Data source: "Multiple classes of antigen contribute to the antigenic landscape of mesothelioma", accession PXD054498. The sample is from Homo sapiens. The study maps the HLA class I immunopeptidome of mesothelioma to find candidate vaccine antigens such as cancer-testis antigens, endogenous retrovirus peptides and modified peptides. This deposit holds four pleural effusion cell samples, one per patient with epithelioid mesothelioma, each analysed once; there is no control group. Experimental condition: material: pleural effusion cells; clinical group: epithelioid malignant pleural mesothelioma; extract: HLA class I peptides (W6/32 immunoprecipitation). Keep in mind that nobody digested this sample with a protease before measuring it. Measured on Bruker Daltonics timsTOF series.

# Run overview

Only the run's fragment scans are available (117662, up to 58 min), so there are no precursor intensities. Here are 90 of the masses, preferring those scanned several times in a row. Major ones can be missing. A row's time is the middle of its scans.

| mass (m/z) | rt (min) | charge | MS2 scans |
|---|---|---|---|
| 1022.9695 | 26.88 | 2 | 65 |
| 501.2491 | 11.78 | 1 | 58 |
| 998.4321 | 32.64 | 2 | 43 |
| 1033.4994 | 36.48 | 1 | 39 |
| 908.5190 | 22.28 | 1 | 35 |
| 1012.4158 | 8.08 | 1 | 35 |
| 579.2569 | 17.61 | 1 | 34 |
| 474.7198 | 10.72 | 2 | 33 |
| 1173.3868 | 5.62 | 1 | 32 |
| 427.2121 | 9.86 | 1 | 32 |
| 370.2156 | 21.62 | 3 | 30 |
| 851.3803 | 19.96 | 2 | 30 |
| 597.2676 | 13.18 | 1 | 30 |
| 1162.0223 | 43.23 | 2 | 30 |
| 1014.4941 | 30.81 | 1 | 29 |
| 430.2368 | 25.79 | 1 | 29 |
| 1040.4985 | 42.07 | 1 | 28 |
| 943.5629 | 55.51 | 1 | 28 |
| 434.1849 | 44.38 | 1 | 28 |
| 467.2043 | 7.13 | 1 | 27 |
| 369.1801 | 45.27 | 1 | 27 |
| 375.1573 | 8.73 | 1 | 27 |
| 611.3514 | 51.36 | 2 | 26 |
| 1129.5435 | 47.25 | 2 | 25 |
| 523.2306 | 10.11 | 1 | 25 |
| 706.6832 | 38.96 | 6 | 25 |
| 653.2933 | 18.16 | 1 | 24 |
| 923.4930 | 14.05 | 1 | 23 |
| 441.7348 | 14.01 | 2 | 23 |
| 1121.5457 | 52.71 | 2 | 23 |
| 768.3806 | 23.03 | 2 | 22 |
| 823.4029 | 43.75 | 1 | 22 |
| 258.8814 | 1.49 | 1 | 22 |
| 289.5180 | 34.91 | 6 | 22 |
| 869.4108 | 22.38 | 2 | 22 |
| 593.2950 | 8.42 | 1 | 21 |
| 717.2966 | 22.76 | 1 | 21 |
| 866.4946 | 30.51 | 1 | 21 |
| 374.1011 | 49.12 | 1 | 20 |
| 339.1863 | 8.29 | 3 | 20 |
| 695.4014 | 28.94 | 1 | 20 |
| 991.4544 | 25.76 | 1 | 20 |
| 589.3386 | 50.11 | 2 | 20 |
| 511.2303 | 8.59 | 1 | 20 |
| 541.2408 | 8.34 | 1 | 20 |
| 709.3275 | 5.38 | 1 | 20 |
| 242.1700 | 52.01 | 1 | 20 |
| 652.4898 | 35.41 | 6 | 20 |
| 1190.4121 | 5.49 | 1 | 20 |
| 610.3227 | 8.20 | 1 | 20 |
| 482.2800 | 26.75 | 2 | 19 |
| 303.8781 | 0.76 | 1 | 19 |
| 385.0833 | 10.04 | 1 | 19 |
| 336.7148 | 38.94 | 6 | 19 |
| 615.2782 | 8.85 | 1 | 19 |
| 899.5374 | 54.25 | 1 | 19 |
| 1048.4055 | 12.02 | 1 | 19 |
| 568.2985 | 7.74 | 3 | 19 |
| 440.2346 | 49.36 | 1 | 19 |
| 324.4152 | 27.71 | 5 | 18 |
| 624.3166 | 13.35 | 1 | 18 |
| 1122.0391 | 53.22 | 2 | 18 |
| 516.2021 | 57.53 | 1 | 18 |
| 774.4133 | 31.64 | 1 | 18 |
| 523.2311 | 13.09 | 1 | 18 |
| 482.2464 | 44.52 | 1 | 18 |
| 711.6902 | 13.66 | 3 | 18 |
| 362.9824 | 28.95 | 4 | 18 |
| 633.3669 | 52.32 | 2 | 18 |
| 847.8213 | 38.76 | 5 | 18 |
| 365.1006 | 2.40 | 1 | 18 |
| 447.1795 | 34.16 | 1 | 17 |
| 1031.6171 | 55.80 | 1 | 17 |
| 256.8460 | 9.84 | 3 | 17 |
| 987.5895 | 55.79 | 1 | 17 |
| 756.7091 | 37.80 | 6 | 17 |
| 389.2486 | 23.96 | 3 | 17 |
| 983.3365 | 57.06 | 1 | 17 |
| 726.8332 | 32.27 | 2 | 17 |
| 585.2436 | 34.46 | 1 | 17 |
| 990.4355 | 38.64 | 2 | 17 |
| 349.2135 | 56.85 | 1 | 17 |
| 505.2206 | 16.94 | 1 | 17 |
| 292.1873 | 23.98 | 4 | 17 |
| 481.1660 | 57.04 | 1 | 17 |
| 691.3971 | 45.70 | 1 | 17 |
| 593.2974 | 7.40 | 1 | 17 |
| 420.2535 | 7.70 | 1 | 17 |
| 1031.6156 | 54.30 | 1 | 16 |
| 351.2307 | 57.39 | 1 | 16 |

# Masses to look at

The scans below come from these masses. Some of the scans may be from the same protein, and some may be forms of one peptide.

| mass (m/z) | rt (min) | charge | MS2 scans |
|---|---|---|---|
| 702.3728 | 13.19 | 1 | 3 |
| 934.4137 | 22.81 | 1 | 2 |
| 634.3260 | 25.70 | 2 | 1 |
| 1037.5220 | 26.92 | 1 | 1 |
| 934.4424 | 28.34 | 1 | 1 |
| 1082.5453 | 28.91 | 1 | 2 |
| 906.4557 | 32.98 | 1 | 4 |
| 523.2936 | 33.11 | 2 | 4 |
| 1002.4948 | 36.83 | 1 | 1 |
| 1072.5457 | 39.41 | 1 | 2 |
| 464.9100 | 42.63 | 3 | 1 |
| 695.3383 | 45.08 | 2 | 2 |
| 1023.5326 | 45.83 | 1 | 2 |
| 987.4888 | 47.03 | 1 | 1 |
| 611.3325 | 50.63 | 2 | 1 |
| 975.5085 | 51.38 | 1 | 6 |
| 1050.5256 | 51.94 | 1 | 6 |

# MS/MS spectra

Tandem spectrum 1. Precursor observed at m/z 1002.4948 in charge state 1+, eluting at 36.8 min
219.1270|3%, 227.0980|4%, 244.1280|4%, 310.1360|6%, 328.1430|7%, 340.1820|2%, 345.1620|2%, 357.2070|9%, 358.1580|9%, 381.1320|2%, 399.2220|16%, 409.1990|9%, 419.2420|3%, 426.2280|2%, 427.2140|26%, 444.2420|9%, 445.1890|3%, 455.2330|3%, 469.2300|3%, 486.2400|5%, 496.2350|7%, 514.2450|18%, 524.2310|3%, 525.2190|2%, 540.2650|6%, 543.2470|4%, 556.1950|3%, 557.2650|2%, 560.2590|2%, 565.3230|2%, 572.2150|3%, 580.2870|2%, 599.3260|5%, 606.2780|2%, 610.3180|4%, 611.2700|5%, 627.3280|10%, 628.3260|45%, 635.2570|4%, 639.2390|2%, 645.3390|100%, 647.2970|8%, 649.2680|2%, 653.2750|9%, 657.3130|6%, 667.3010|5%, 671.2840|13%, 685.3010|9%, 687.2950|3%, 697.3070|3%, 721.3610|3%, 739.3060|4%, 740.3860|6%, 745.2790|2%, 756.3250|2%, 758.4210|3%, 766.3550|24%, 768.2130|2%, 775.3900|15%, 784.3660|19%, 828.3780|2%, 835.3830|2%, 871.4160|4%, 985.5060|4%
Labelled peaks: 219.1270 -> y(2), 310.1360 -> internal PET-H2O, 328.1430 -> internal PET, 340.1820 -> internal EIP, 358.1580 -> b(3), 419.2420 -> y(4), 427.2140 -> internal PETV, 469.2300 -> internal EIPE, 514.2450 -> internal PETVS, 627.3280 -> y(6)-H2O, 645.3390 -> y(6), 667.3010 -> b(6)-H2O, 685.3010 -> b(6), 758.4210 -> y(7), 766.3550 -> b(7)-H2O, 784.3660 -> b(7), 871.4160 -> b(8)
Likeliest peptide: DEIPETVSL (confidence 99%)
Protein: Protein FAM162A (FAM162A, Q96A26)

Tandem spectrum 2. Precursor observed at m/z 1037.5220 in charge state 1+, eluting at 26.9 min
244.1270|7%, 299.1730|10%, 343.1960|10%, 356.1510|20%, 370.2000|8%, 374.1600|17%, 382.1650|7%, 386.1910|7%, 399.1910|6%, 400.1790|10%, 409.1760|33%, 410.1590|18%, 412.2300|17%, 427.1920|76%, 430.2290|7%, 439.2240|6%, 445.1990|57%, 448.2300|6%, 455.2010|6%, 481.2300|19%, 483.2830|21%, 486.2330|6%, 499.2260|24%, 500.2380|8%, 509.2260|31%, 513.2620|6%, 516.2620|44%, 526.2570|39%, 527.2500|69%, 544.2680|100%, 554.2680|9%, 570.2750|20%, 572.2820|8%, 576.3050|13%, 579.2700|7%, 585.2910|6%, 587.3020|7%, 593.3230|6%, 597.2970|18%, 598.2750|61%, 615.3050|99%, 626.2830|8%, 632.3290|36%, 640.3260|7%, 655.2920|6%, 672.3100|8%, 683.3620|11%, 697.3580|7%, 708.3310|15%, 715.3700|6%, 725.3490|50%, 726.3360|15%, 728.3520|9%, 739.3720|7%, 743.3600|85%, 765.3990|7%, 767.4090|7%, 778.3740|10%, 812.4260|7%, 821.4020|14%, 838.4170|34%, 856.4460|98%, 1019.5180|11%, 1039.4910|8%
Labelled peaks: 244.1270 -> internal ATA, 299.1730 -> internal VAQ, 343.1960 -> internal ATAV, 370.2000 -> internal AVAQ, 374.1600 -> b(4), 427.1920 -> b(5)-H2O, 445.1990 -> b(5), 526.2570 -> b(6)-H2O, 527.2500 -> b(6)-NH3, 544.2680 -> b(6), 576.3050 -> y(5)-NH3, 587.3020 -> a(7), 593.3230 -> y(5), 597.2970 -> b(7)-H2O, 598.2750 -> b(7)-NH3, 615.3050 -> b(7), 715.3700 -> a(8), 725.3490 -> b(8)-H2O, 726.3360 -> b(8)-NH3, 743.3600 -> b(8), 765.3990 -> y(7), 838.4170 -> b(9)-H2O, 856.4460 -> b(9), 1019.5180 -> p-H2O
Likeliest peptide: NSATAVAQLY (confidence 99%)
Protein: HUWE1-associated protein modifying stress responses 1 (HAPSTR1, Q14CZ0)

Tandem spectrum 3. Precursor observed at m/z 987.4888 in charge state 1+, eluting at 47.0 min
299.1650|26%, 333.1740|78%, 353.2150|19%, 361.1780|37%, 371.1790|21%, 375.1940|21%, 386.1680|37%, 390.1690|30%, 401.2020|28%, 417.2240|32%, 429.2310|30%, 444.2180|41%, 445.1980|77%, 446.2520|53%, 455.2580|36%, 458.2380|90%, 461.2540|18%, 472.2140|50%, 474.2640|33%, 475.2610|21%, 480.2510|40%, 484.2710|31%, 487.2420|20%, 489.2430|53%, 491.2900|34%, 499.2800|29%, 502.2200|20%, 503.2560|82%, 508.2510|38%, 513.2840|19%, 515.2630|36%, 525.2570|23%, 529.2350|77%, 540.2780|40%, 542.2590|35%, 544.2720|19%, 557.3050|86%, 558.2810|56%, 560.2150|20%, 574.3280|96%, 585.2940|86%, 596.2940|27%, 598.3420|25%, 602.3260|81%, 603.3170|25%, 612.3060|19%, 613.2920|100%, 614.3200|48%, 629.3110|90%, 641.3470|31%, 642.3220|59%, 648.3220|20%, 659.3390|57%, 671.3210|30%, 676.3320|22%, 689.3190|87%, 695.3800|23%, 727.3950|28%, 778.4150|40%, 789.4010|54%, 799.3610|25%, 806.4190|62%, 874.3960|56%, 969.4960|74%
Labelled peaks: 299.1650 -> b(3), 361.1780 -> internal FGVG, 386.1680 -> y(3), 390.1690 -> internal GQFG, 446.2520 -> b(4), 475.2610 -> a(5), 503.2560 -> b(5), 542.2590 -> y(5), 574.3280 -> a(6), 585.2940 -> b(6)-NH3, 602.3260 -> b(6), 641.3470 -> b(7)-H2O, 642.3220 -> b(7)-NH3, 659.3390 -> b(7), 689.3190 -> y(6), 778.4150 -> a(8), 789.4010 -> b(8)-NH3, 806.4190 -> b(8), 874.3960 -> y(8), 969.4960 -> p-H2O
Likeliest peptide: IGQFGVGFY (confidence 99%)
Protein: Heat shock protein HSP 90-beta (HSP90AB1, P08238) (or a close relative)

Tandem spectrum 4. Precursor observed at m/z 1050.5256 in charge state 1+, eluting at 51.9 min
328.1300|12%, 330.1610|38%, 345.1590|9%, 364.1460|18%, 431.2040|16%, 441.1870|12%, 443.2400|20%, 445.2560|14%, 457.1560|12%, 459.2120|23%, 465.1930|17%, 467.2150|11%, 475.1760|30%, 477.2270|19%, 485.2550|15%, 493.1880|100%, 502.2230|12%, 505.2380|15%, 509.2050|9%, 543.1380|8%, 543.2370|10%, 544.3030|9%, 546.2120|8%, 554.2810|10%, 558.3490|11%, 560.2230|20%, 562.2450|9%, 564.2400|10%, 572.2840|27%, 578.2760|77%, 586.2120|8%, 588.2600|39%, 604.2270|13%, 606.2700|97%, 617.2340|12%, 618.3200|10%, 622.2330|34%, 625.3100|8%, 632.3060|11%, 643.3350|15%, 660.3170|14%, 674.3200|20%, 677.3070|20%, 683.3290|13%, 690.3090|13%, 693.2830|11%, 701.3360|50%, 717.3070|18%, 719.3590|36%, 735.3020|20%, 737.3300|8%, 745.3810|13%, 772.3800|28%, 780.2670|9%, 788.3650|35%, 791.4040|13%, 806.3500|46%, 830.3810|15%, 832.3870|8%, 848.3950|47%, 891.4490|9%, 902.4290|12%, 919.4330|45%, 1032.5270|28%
Labelled peaks: 330.1610 -> internal SEI, 364.1460 -> b(3), 443.2400 -> internal SEIL, 445.2560 -> y(4), 465.1930 -> a(4), 475.1760 -> b(4)-H2O, 485.2550 -> internal EILE, 493.1880 -> b(4), 558.3490 -> y(5), 578.2760 -> a(5), 588.2600 -> b(5)-H2O, 606.2700 -> b(5), 701.3360 -> b(6)-H2O, 719.3590 -> b(6), 830.3810 -> b(7)-H2O, 848.3950 -> b(7), 891.4490 -> a(8), 919.4330 -> b(8)
Likeliest peptide: FESEILEAI (confidence 95%); else VTEEFIEAL (confidence 5%)
Another sequence also explains some of the peaks.
Protein: ATP-dependent RNA helicase A (DHX9, Q08211)

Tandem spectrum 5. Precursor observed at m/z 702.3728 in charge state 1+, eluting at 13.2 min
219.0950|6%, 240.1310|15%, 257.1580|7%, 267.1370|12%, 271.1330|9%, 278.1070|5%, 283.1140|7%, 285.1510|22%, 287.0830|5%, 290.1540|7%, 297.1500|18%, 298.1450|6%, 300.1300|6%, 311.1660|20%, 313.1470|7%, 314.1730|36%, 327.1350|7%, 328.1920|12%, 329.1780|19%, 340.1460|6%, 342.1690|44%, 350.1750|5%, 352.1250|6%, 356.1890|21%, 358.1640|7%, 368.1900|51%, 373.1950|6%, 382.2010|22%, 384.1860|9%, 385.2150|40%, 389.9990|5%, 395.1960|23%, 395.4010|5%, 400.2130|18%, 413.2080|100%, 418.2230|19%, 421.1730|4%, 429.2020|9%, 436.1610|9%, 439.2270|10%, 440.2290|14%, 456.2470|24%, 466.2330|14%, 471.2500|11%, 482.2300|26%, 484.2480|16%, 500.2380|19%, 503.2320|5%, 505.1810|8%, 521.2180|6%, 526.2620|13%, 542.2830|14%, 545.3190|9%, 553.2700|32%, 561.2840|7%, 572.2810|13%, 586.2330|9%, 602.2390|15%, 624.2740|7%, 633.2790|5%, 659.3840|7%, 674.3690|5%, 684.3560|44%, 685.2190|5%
Labelled peaks: 257.1580 -> a(4), 271.1330 -> internal AAAG, 285.1510 -> b(4), 314.1730 -> a(5), 342.1690 -> b(5), 400.2130 -> y(5)-H2O, 418.2230 -> y(5), 429.2020 -> b(6), 471.2500 -> y(6)-H2O, 482.2300 -> b(7)-H2O, 500.2380 -> b(7), 542.2830 -> y(7)-H2O, 684.3560 -> p-H2O
Likeliest peptide: AAAAGSAAL (confidence 60%); else AQAAAASL (confidence 35%)
Another sequence also explains some of the peaks.
Protein: ATM interactor (ATMIN, O43313), if the peptide is right

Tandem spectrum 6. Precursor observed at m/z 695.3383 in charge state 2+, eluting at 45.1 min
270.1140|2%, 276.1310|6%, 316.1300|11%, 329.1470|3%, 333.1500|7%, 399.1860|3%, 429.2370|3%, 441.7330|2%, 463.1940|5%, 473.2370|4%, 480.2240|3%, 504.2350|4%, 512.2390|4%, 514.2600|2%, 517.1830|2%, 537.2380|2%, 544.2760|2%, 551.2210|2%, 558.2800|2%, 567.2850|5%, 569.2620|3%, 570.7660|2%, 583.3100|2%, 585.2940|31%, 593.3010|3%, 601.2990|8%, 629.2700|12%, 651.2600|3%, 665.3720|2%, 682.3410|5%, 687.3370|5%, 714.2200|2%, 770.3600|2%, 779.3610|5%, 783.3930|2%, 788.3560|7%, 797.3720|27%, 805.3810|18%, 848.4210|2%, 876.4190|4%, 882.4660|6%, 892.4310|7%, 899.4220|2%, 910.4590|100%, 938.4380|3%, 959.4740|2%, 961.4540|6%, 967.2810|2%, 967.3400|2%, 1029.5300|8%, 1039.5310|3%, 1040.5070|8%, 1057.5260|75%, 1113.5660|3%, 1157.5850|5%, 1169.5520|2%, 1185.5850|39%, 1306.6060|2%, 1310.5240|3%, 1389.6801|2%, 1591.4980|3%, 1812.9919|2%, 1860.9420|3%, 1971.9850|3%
Labelled peaks: 276.1310 -> internal FQ, 316.1300 -> y(2)-NH3, 329.1470 -> internal QEA, 333.1500 -> y(2), 399.1860 -> b(7)++, 463.1940 -> y(3)-NH3, 473.2370 -> internal PDLF, 480.2240 -> y(3), 504.2350 -> internal DLFQ, 514.2600 -> b(4), 567.2850 -> b(5)-H2O, 585.2940 -> b(5), 593.3010 -> y(4), 601.2990 -> internal PDLFQ, 682.3410 -> b(6), 779.3610 -> b(7)-H2O, 788.3560 -> y(6)-NH3, 797.3720 -> b(7), 805.3810 -> y(6), 876.4190 -> y(7), 882.4660 -> a(8), 892.4310 -> b(8)-H2O, 910.4590 -> b(8), 1029.5300 -> a(9), 1039.5310 -> b(9)-H2O, 1040.5070 -> b(9)-NH3, 1057.5260 -> b(9), 1157.5850 -> a(10), 1185.5850 -> b(10), 1389.6801 -> p
Likeliest peptide: KQQEAPDLFQW (confidence 99%)
Protein: Protein disulfide isomerase CRELD1 (CRELD1, Q96HD1)

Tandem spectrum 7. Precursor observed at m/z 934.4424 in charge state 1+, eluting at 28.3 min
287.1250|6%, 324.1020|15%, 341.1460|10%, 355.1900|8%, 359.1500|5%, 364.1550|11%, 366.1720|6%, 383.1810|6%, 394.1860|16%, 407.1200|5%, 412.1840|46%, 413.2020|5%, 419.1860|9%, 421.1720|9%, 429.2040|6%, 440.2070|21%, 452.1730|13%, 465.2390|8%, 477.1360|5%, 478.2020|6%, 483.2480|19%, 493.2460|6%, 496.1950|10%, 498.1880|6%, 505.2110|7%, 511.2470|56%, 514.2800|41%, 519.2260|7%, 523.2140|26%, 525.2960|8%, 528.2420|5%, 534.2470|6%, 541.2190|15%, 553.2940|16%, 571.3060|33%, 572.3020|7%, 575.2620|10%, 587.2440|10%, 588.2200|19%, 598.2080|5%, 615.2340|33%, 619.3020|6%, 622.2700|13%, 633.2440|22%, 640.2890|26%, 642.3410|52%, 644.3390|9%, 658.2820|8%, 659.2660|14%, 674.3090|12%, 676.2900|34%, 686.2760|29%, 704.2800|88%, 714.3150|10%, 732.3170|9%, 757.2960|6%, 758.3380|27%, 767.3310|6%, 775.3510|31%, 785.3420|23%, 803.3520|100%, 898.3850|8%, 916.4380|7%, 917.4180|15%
Labelled peaks: 341.1460 -> internal AGPD, 364.1550 -> b(3), 421.1720 -> b(4), 514.2800 -> y(5), 553.2940 -> y(6)-H2O, 571.3060 -> y(6), 572.3020 -> y(6) iso1, 615.2340 -> b(6)-H2O, 633.2440 -> b(6), 642.3410 -> y(7), 676.2900 -> a(7), 686.2760 -> b(7)-H2O, 704.2800 -> b(7), 775.3510 -> a(8), 785.3420 -> b(8)-H2O, 803.3520 -> b(8), 916.4380 -> p-H2O, 917.4180 -> p-NH3
Likeliest peptide: YEAGPDAVL (confidence 99%)
Protein: 3'(2'),5'-bisphosphate nucleotidase 1 (BPNT1, O95861)

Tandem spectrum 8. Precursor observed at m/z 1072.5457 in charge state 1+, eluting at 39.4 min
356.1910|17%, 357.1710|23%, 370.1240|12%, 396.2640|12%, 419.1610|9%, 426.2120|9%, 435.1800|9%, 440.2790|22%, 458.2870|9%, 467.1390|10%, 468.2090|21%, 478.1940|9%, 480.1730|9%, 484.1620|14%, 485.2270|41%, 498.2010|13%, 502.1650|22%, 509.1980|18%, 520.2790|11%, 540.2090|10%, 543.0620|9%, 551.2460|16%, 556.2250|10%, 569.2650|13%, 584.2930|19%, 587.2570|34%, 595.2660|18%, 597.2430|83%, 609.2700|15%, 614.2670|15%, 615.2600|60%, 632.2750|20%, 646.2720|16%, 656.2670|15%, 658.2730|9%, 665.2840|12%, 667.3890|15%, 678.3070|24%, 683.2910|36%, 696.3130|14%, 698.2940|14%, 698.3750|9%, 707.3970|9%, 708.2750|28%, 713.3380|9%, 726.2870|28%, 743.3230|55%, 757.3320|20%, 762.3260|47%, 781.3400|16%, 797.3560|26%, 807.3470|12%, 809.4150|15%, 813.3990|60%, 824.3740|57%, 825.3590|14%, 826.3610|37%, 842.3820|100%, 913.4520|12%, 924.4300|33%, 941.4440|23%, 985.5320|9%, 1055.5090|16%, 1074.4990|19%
Labelled peaks: 356.1910 -> internal NLQ, 357.1710 -> internal ENL, 440.2790 -> y(4)-H2O, 458.2870 -> y(4), 484.1620 -> b(4)-H2O, 485.2270 -> internal ENLQ, 502.1650 -> b(4), 587.2570 -> a(5), 597.2430 -> b(5)-H2O, 615.2600 -> b(5), 726.2870 -> b(6)-NH3, 743.3230 -> b(6), 824.3740 -> b(7)-H2O, 825.3590 -> b(7)-NH3, 842.3820 -> b(7), 913.4520 -> a(8), 924.4300 -> b(8)-NH3, 941.4440 -> b(8), 1055.5090 -> p-NH3
Likeliest peptide: EEENLQVVL (confidence 99%)
Protein: Centriolin (CNTRL, Q7Z7A1)

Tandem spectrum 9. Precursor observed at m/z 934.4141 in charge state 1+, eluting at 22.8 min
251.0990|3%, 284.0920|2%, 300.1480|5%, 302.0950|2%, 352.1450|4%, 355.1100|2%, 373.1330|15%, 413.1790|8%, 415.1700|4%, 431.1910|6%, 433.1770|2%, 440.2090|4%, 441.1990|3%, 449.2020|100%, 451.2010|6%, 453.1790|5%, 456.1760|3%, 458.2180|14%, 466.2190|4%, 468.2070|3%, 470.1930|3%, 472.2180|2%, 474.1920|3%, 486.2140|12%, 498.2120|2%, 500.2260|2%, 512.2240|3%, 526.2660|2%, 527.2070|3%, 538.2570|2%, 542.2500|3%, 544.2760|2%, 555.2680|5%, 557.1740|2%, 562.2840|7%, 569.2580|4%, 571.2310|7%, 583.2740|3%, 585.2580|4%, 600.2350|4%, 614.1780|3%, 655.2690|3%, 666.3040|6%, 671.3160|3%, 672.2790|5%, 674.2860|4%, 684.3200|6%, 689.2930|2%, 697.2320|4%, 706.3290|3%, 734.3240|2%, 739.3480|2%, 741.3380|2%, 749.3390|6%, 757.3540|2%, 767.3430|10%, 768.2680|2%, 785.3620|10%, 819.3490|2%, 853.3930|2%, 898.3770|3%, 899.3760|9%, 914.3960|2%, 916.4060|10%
Labelled peaks: 251.0990 -> y(2), 300.1480 -> internal PTT, 302.0950 -> internal EGD, 352.1450 -> y(3), 355.1100 -> b(4)-H2O, 373.1330 -> b(4), 431.1910 -> y(4)-H2O, 449.2020 -> y(4), 458.2180 -> a(5), 468.2070 -> b(5)-H2O, 486.2140 -> b(5), 544.2760 -> y(5)-H2O, 555.2680 -> a(6), 562.2840 -> y(5), 583.2740 -> b(6), 666.3040 -> b(7)-H2O, 684.3200 -> b(7), 734.3240 -> y(7), 757.3540 -> a(8), 767.3430 -> b(8)-H2O, 785.3620 -> b(8), 916.4060 -> p-H2O
Likeliest peptide: AEGDLPTTM (confidence 99%)
Protein: ATP-dependent RNA helicase A (DHX9, Q08211)

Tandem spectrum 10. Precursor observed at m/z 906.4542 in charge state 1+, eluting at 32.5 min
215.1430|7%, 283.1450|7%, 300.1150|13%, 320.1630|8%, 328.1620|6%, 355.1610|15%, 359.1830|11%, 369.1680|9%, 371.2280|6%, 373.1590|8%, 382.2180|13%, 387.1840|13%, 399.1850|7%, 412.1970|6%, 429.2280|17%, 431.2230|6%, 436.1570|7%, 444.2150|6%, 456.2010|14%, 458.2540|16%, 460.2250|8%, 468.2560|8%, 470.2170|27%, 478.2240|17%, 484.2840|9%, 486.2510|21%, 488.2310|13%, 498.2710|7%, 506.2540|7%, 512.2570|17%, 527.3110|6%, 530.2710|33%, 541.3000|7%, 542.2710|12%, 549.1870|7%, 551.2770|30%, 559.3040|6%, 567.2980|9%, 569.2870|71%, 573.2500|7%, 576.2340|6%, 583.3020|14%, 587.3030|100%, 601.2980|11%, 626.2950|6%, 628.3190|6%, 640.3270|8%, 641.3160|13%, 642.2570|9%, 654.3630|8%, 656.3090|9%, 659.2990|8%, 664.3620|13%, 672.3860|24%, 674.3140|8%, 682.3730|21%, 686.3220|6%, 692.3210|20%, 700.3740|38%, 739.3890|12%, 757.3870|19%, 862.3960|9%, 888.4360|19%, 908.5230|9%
Labelled peaks: 215.1430 -> b(2), 320.1630 -> y(3), 387.1840 -> internal DTGI, 429.2280 -> b(4), 460.2250 -> y(5)-H2O, 478.2240 -> y(5), 512.2570 -> b(5)-H2O, 530.2710 -> b(5), 559.3040 -> a(6), 569.2870 -> b(6)-H2O, 587.3030 -> b(6), 672.3860 -> a(7), 674.3140 -> y(7)-H2O, 682.3730 -> b(7)-H2O, 692.3210 -> y(7), 700.3740 -> b(7), 739.3890 -> b(8)-H2O, 757.3870 -> b(8), 888.4360 -> p-H2O
Likeliest peptide: TIVDTGIGM (confidence 50%); else TLVDTGIGM (confidence 50%)
These differ only by I and L, which have the same mass.
Protein: Heat shock protein HSP 90-beta (HSP90AB1, P08238) (or a close relative)

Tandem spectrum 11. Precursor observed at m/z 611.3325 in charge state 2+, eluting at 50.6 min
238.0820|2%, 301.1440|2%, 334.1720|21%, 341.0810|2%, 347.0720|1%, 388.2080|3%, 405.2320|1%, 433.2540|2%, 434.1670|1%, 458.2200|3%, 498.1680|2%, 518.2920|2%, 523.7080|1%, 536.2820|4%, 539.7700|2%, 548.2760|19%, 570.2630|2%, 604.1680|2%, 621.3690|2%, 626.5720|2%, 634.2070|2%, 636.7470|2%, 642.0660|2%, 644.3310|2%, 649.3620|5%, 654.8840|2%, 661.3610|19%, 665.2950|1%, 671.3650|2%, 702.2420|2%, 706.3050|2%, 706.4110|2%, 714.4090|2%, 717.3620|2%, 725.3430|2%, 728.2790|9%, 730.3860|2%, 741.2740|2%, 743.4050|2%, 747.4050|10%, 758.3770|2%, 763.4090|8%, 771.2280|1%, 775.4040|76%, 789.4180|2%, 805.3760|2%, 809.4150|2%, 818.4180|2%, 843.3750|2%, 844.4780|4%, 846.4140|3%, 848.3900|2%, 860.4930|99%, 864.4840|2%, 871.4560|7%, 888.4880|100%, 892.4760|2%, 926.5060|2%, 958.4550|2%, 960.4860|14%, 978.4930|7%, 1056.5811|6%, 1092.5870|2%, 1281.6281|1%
Labelled peaks: 334.1720 -> y(3), 388.2080 -> b(6)++, 433.2540 -> b(3), 548.2760 -> b(4), 644.3310 -> b(5)-NH3, 661.3610 -> b(5), 747.4050 -> a(6), 758.3770 -> b(6)-NH3, 775.4040 -> b(6), 789.4180 -> y(7), 860.4930 -> a(7), 871.4560 -> b(7)-NH3, 888.4880 -> b(7), 1056.5811 -> b(9)
Likeliest peptide: RIYDLNIPAF (confidence 90%)
Protein: Cytoplasmic protein NCK2 (NCK2, O43639)

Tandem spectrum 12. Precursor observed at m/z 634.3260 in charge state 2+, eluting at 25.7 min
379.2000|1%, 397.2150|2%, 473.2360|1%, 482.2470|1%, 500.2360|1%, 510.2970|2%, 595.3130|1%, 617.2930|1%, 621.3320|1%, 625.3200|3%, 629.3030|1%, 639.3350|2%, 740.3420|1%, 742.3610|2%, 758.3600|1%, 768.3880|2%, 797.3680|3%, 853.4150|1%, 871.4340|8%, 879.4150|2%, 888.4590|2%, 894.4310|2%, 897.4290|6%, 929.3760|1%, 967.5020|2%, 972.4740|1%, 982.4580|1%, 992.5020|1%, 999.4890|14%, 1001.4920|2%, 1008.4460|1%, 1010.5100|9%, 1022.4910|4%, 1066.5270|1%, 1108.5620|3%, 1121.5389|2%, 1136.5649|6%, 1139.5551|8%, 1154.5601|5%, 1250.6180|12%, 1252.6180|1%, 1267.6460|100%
Labelled peaks: 379.2000 -> y(3)-H2O, 397.2150 -> y(3), 482.2470 -> b(4)-H2O, 500.2360 -> b(8)++, 510.2970 -> y(4), 621.3320 -> y(5)-H2O, 625.3200 -> p-H2O++, 629.3030 -> b(5), 639.3350 -> y(5), 740.3420 -> b(6)-H2O, 758.3600 -> b(6), 768.3880 -> y(6), 853.4150 -> b(7)-H2O, 871.4340 -> b(7), 879.4150 -> y(7)-H2O, 897.4290 -> y(7), 982.4580 -> b(8)-NH3, 992.5020 -> y(8)-H2O, 999.4890 -> b(8), 1010.5100 -> y(8), 1108.5620 -> a(9), 1121.5389 -> y(9)-H2O, 1136.5649 -> b(9), 1139.5551 -> y(9), 1267.6460 -> p
Likeliest peptide: KELEEELQHL (confidence 99%)
Protein: TATA element modulatory factor (TMF1, P82094)

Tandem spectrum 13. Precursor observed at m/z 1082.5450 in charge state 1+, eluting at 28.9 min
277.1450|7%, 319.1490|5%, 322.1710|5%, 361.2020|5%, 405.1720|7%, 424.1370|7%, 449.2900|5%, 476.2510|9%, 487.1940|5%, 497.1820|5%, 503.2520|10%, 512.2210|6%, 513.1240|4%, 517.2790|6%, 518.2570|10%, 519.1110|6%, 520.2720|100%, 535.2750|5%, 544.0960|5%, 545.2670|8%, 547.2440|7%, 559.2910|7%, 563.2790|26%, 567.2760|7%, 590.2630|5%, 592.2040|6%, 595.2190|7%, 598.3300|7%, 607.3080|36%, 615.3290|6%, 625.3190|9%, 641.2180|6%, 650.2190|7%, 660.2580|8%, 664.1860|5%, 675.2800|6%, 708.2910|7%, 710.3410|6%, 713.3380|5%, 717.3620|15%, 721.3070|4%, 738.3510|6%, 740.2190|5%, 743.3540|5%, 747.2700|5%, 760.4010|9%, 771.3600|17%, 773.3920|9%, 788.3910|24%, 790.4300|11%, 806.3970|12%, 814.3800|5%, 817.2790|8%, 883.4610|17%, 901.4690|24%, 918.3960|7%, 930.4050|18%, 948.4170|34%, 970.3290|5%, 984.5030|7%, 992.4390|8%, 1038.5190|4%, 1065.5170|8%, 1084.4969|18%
Labelled peaks: 476.2510 -> b(4), 503.2520 -> y(4)-NH3, 520.2720 -> y(4), 545.2670 -> b(5)-H2O, 563.2790 -> b(5), 607.3080 -> y(5), 717.3620 -> y(6)-H2O, 760.4010 -> a(7), 771.3600 -> b(7)-NH3, 788.3910 -> b(7), 806.3970 -> y(7), 883.4610 -> b(8)-H2O, 901.4690 -> b(8), 1065.5170 -> p-NH3
Likeliest peptide: YLAQSPQLY (confidence 99%)
Protein: Aspartate--tRNA ligase, cytoplasmic (DARS1, P14868)

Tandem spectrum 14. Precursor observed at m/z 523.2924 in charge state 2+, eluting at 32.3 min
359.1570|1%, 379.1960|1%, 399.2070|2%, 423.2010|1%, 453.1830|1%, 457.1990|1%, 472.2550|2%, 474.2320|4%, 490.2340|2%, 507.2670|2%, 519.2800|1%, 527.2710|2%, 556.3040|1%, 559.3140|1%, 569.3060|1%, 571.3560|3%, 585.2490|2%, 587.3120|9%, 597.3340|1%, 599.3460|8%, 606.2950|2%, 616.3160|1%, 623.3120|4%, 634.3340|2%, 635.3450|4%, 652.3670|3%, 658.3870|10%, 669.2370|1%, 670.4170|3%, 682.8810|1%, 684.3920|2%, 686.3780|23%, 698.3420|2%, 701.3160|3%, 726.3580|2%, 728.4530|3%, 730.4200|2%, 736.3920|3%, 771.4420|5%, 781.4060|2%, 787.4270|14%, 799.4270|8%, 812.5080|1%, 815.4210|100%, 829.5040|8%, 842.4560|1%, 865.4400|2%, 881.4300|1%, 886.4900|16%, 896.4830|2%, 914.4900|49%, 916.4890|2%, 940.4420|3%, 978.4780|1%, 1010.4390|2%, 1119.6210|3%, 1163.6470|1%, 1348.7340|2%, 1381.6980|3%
Labelled peaks: 399.2070 -> b(7)-H2O++, 457.1990 -> b(4)-NH3, 474.2320 -> b(4), 559.3140 -> a(5), 569.3060 -> b(5)-H2O, 587.3120 -> b(5), 658.3870 -> a(6), 686.3780 -> b(6), 787.4270 -> a(7), 815.4210 -> b(7), 829.5040 -> y(7), 886.4900 -> a(8), 896.4830 -> b(8)-H2O, 914.4900 -> b(8)
Likeliest peptide: SETRLVEVL (confidence 99%)
Protein: Protein disulfide isomerase CRELD1 (CRELD1, Q96HD1)

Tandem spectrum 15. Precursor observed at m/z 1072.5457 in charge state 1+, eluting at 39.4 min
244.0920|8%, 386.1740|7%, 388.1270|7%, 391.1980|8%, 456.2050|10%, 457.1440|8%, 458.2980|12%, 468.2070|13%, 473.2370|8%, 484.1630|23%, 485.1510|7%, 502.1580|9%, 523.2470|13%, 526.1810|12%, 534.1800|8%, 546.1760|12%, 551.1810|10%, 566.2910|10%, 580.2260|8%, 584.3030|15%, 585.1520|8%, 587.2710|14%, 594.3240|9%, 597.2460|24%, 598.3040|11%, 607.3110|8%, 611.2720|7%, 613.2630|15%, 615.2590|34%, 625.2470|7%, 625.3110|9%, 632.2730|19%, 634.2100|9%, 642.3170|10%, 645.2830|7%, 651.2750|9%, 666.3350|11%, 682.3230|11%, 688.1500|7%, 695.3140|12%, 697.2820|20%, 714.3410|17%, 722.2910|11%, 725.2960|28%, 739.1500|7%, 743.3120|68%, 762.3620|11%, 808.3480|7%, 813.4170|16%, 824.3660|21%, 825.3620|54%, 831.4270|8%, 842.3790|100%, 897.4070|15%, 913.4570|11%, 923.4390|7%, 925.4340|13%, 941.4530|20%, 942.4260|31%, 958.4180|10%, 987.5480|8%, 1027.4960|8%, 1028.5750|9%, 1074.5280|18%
The same precursor as scan 8 and at about the same time. Shared peaks include scan 8's b(4), b(5), b(6), b(7), b(8) and y(4).
Labelled peaks: 244.0920 -> internal EN, 388.1270 -> b(3), 458.2980 -> y(4), 484.1630 -> b(4)-H2O, 485.1510 -> b(4)-NH3, 502.1580 -> b(4), 597.2460 -> b(5)-H2O, 615.2590 -> b(5), 725.2960 -> b(6)-H2O, 743.3120 -> b(6), 824.3660 -> b(7)-H2O, 825.3620 -> b(7)-NH3, 842.3790 -> b(7), 913.4570 -> a(8), 923.4390 -> b(8)-H2O, 941.4530 -> b(8)
Likeliest peptide: EEENLQVVL (confidence 99%)
Protein: Centriolin (CNTRL, Q7Z7A1)

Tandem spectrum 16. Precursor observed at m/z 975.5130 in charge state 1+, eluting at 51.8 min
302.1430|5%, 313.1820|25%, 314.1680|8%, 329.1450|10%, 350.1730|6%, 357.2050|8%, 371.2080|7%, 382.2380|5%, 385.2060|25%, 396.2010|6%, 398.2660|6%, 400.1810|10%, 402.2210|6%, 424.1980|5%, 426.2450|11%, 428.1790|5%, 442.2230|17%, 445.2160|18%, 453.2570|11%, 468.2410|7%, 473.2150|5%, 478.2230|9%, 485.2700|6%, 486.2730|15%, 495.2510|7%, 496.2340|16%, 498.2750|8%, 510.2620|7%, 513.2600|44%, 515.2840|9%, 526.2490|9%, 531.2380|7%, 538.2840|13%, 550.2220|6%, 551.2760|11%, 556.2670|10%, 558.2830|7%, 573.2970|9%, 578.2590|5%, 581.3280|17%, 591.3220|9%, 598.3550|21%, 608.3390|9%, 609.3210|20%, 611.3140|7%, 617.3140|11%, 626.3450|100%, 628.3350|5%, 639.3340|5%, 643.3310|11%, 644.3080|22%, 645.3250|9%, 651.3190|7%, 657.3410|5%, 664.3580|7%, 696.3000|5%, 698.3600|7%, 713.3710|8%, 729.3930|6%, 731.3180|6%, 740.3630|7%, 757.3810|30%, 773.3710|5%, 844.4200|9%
Labelled peaks: 313.1820 -> internal IAQ, 314.1680 -> b(3), 350.1730 -> y(3), 357.2050 -> a(4), 385.2060 -> b(4), 442.2230 -> internal EIAQ, 485.2700 -> a(5), 495.2510 -> b(5)-H2O, 496.2340 -> b(5)-NH3, 513.2600 -> b(5), 573.2970 -> y(5)-H2O, 591.3220 -> y(5), 598.3550 -> a(6), 608.3390 -> b(6)-H2O, 609.3210 -> b(6)-NH3, 626.3450 -> b(6), 645.3250 -> y(6)-NH3, 729.3930 -> a(7), 740.3630 -> b(7)-NH3, 757.3810 -> b(7), 844.4200 -> b(8)
Likeliest peptide: AEIAQLMSL (confidence 95%)
Protein: Heat shock protein HSP 90-beta (HSP90AB1, P08238) (or a close relative)

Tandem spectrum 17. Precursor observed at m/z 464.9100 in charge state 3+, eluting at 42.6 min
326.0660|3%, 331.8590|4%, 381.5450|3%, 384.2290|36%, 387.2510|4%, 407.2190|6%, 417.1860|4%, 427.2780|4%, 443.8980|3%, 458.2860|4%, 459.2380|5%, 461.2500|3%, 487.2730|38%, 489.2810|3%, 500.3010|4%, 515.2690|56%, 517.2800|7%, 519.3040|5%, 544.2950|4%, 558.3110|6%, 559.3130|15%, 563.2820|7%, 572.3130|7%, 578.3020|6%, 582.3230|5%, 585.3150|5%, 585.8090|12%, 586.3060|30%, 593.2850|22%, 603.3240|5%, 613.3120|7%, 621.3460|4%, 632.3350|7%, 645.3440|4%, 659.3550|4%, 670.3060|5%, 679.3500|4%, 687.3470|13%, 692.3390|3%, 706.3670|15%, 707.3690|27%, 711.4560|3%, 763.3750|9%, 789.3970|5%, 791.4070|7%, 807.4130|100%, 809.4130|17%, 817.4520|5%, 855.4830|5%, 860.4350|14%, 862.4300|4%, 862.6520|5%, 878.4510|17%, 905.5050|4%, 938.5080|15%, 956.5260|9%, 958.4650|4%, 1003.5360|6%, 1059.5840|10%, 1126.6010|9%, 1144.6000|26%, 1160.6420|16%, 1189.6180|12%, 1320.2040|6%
Labelled peaks: 384.2290 -> b(3), 459.2380 -> p-NH3+++, 487.2730 -> a(4), 515.2690 -> b(4), 544.2950 -> b(9)++, 558.3110 -> a(5), 585.8090 -> b(10)-H2O++, 586.3060 -> b(5), 593.2850 -> y(4), 659.3550 -> a(6), 687.3470 -> b(6), 706.3670 -> y(5), 789.3970 -> y(6)-H2O, 807.4130 -> y(6), 860.4350 -> y(7)-H2O, 878.4510 -> y(7), 938.5080 -> b(8)-H2O, 956.5260 -> b(8)
Likeliest peptide: RLNMATLRMTW (confidence 99%)
Protein: ATP-dependent RNA helicase A (DHX9, Q08211)

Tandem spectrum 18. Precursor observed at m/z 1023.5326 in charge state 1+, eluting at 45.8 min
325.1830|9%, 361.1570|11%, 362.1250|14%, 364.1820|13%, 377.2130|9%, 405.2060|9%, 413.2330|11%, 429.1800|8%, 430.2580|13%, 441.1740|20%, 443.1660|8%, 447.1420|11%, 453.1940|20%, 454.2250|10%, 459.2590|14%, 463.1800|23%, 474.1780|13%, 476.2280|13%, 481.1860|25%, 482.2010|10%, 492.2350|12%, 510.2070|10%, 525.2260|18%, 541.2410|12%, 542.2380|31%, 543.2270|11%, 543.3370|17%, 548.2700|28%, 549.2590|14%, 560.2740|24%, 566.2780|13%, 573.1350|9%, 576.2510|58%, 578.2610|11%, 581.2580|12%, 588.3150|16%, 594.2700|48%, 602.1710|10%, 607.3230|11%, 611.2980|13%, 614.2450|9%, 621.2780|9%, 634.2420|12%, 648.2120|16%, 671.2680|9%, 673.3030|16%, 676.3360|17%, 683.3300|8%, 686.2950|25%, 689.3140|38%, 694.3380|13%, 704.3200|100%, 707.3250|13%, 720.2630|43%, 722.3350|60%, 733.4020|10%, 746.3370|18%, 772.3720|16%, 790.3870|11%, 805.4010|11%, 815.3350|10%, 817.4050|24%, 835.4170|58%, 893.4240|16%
Labelled peaks: 413.2330 -> y(4)-NH3, 430.2580 -> y(4), 453.1940 -> a(4), 463.1800 -> b(4)-H2O, 481.1860 -> b(4), 543.3370 -> y(5), 566.2780 -> a(5), 576.2510 -> b(5)-H2O, 594.2700 -> b(5), 817.4050 -> b(7)-H2O, 835.4170 -> b(7)
Likeliest peptide: DTYTIIQLG (confidence 75%); else TESYIQLGL (confidence 15%)
Another sequence also explains some of the peaks.

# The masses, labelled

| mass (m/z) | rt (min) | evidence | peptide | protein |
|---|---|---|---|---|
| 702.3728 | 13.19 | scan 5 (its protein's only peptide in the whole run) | AAAAGSAAL (uncertain) | ATMIN, if the peptide is right (rests on one peptide) |
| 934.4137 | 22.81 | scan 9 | AEGDLPTTM | DHX9 |
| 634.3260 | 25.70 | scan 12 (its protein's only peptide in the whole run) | KELEEELQHL | TMF1 (rests on one peptide) |
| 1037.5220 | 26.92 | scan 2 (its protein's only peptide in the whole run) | NSATAVAQLY | HAPSTR1 (rests on one peptide) |
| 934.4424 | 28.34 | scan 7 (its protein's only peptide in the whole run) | YEAGPDAVL | BPNT1 (rests on one peptide) |
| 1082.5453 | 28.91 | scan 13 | YLAQSPQLY | DARS1 |
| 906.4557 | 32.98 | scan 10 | TIVDTGIGM (I or L uncertain) | HSP90AB1 (or a close relative) |
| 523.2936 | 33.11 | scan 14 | SETRLVEVL | CRELD1 |
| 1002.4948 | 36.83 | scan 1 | DEIPETVSL | FAM162A |
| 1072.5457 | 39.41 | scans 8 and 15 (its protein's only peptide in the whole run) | EEENLQVVL | CNTRL (rests on one peptide) |
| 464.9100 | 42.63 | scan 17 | RLNMATLRMTW | DHX9 |
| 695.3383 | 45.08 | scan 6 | KQQEAPDLFQW | CRELD1 |
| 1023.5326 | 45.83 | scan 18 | DTYTIIQLG (uncertain) | - |
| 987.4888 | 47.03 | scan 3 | IGQFGVGFY | HSP90AB1 (or a close relative) |
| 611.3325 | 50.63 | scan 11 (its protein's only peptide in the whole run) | RIYDLNIPAF | NCK2 (rests on one peptide) |
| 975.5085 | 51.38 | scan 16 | AEIAQLMSL | HSP90AB1 (or a close relative) |
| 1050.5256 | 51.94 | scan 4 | FESEILEAI | DHX9 |

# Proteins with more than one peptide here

- Scans 3, 10 and 16: 3 peptides of Heat shock protein HSP 90-beta (HSP90AB1, P08238). These scans cover residues 19-27, 85-93 and 126-134 of its 724 residues. Each could also come from a close relative.
- Scans 4, 9 and 17: 3 peptides of ATP-dependent RNA helicase A (DHX9, Q08211). These scans cover residues 101-109, 393-401 and 944-954 of its 1270 residues.
- Scans 6 and 14: 2 peptides of Protein disulfide isomerase CRELD1 (CRELD1, Q96HD1). These scans cover residues 86-94 and 123-133 of its 420 residues.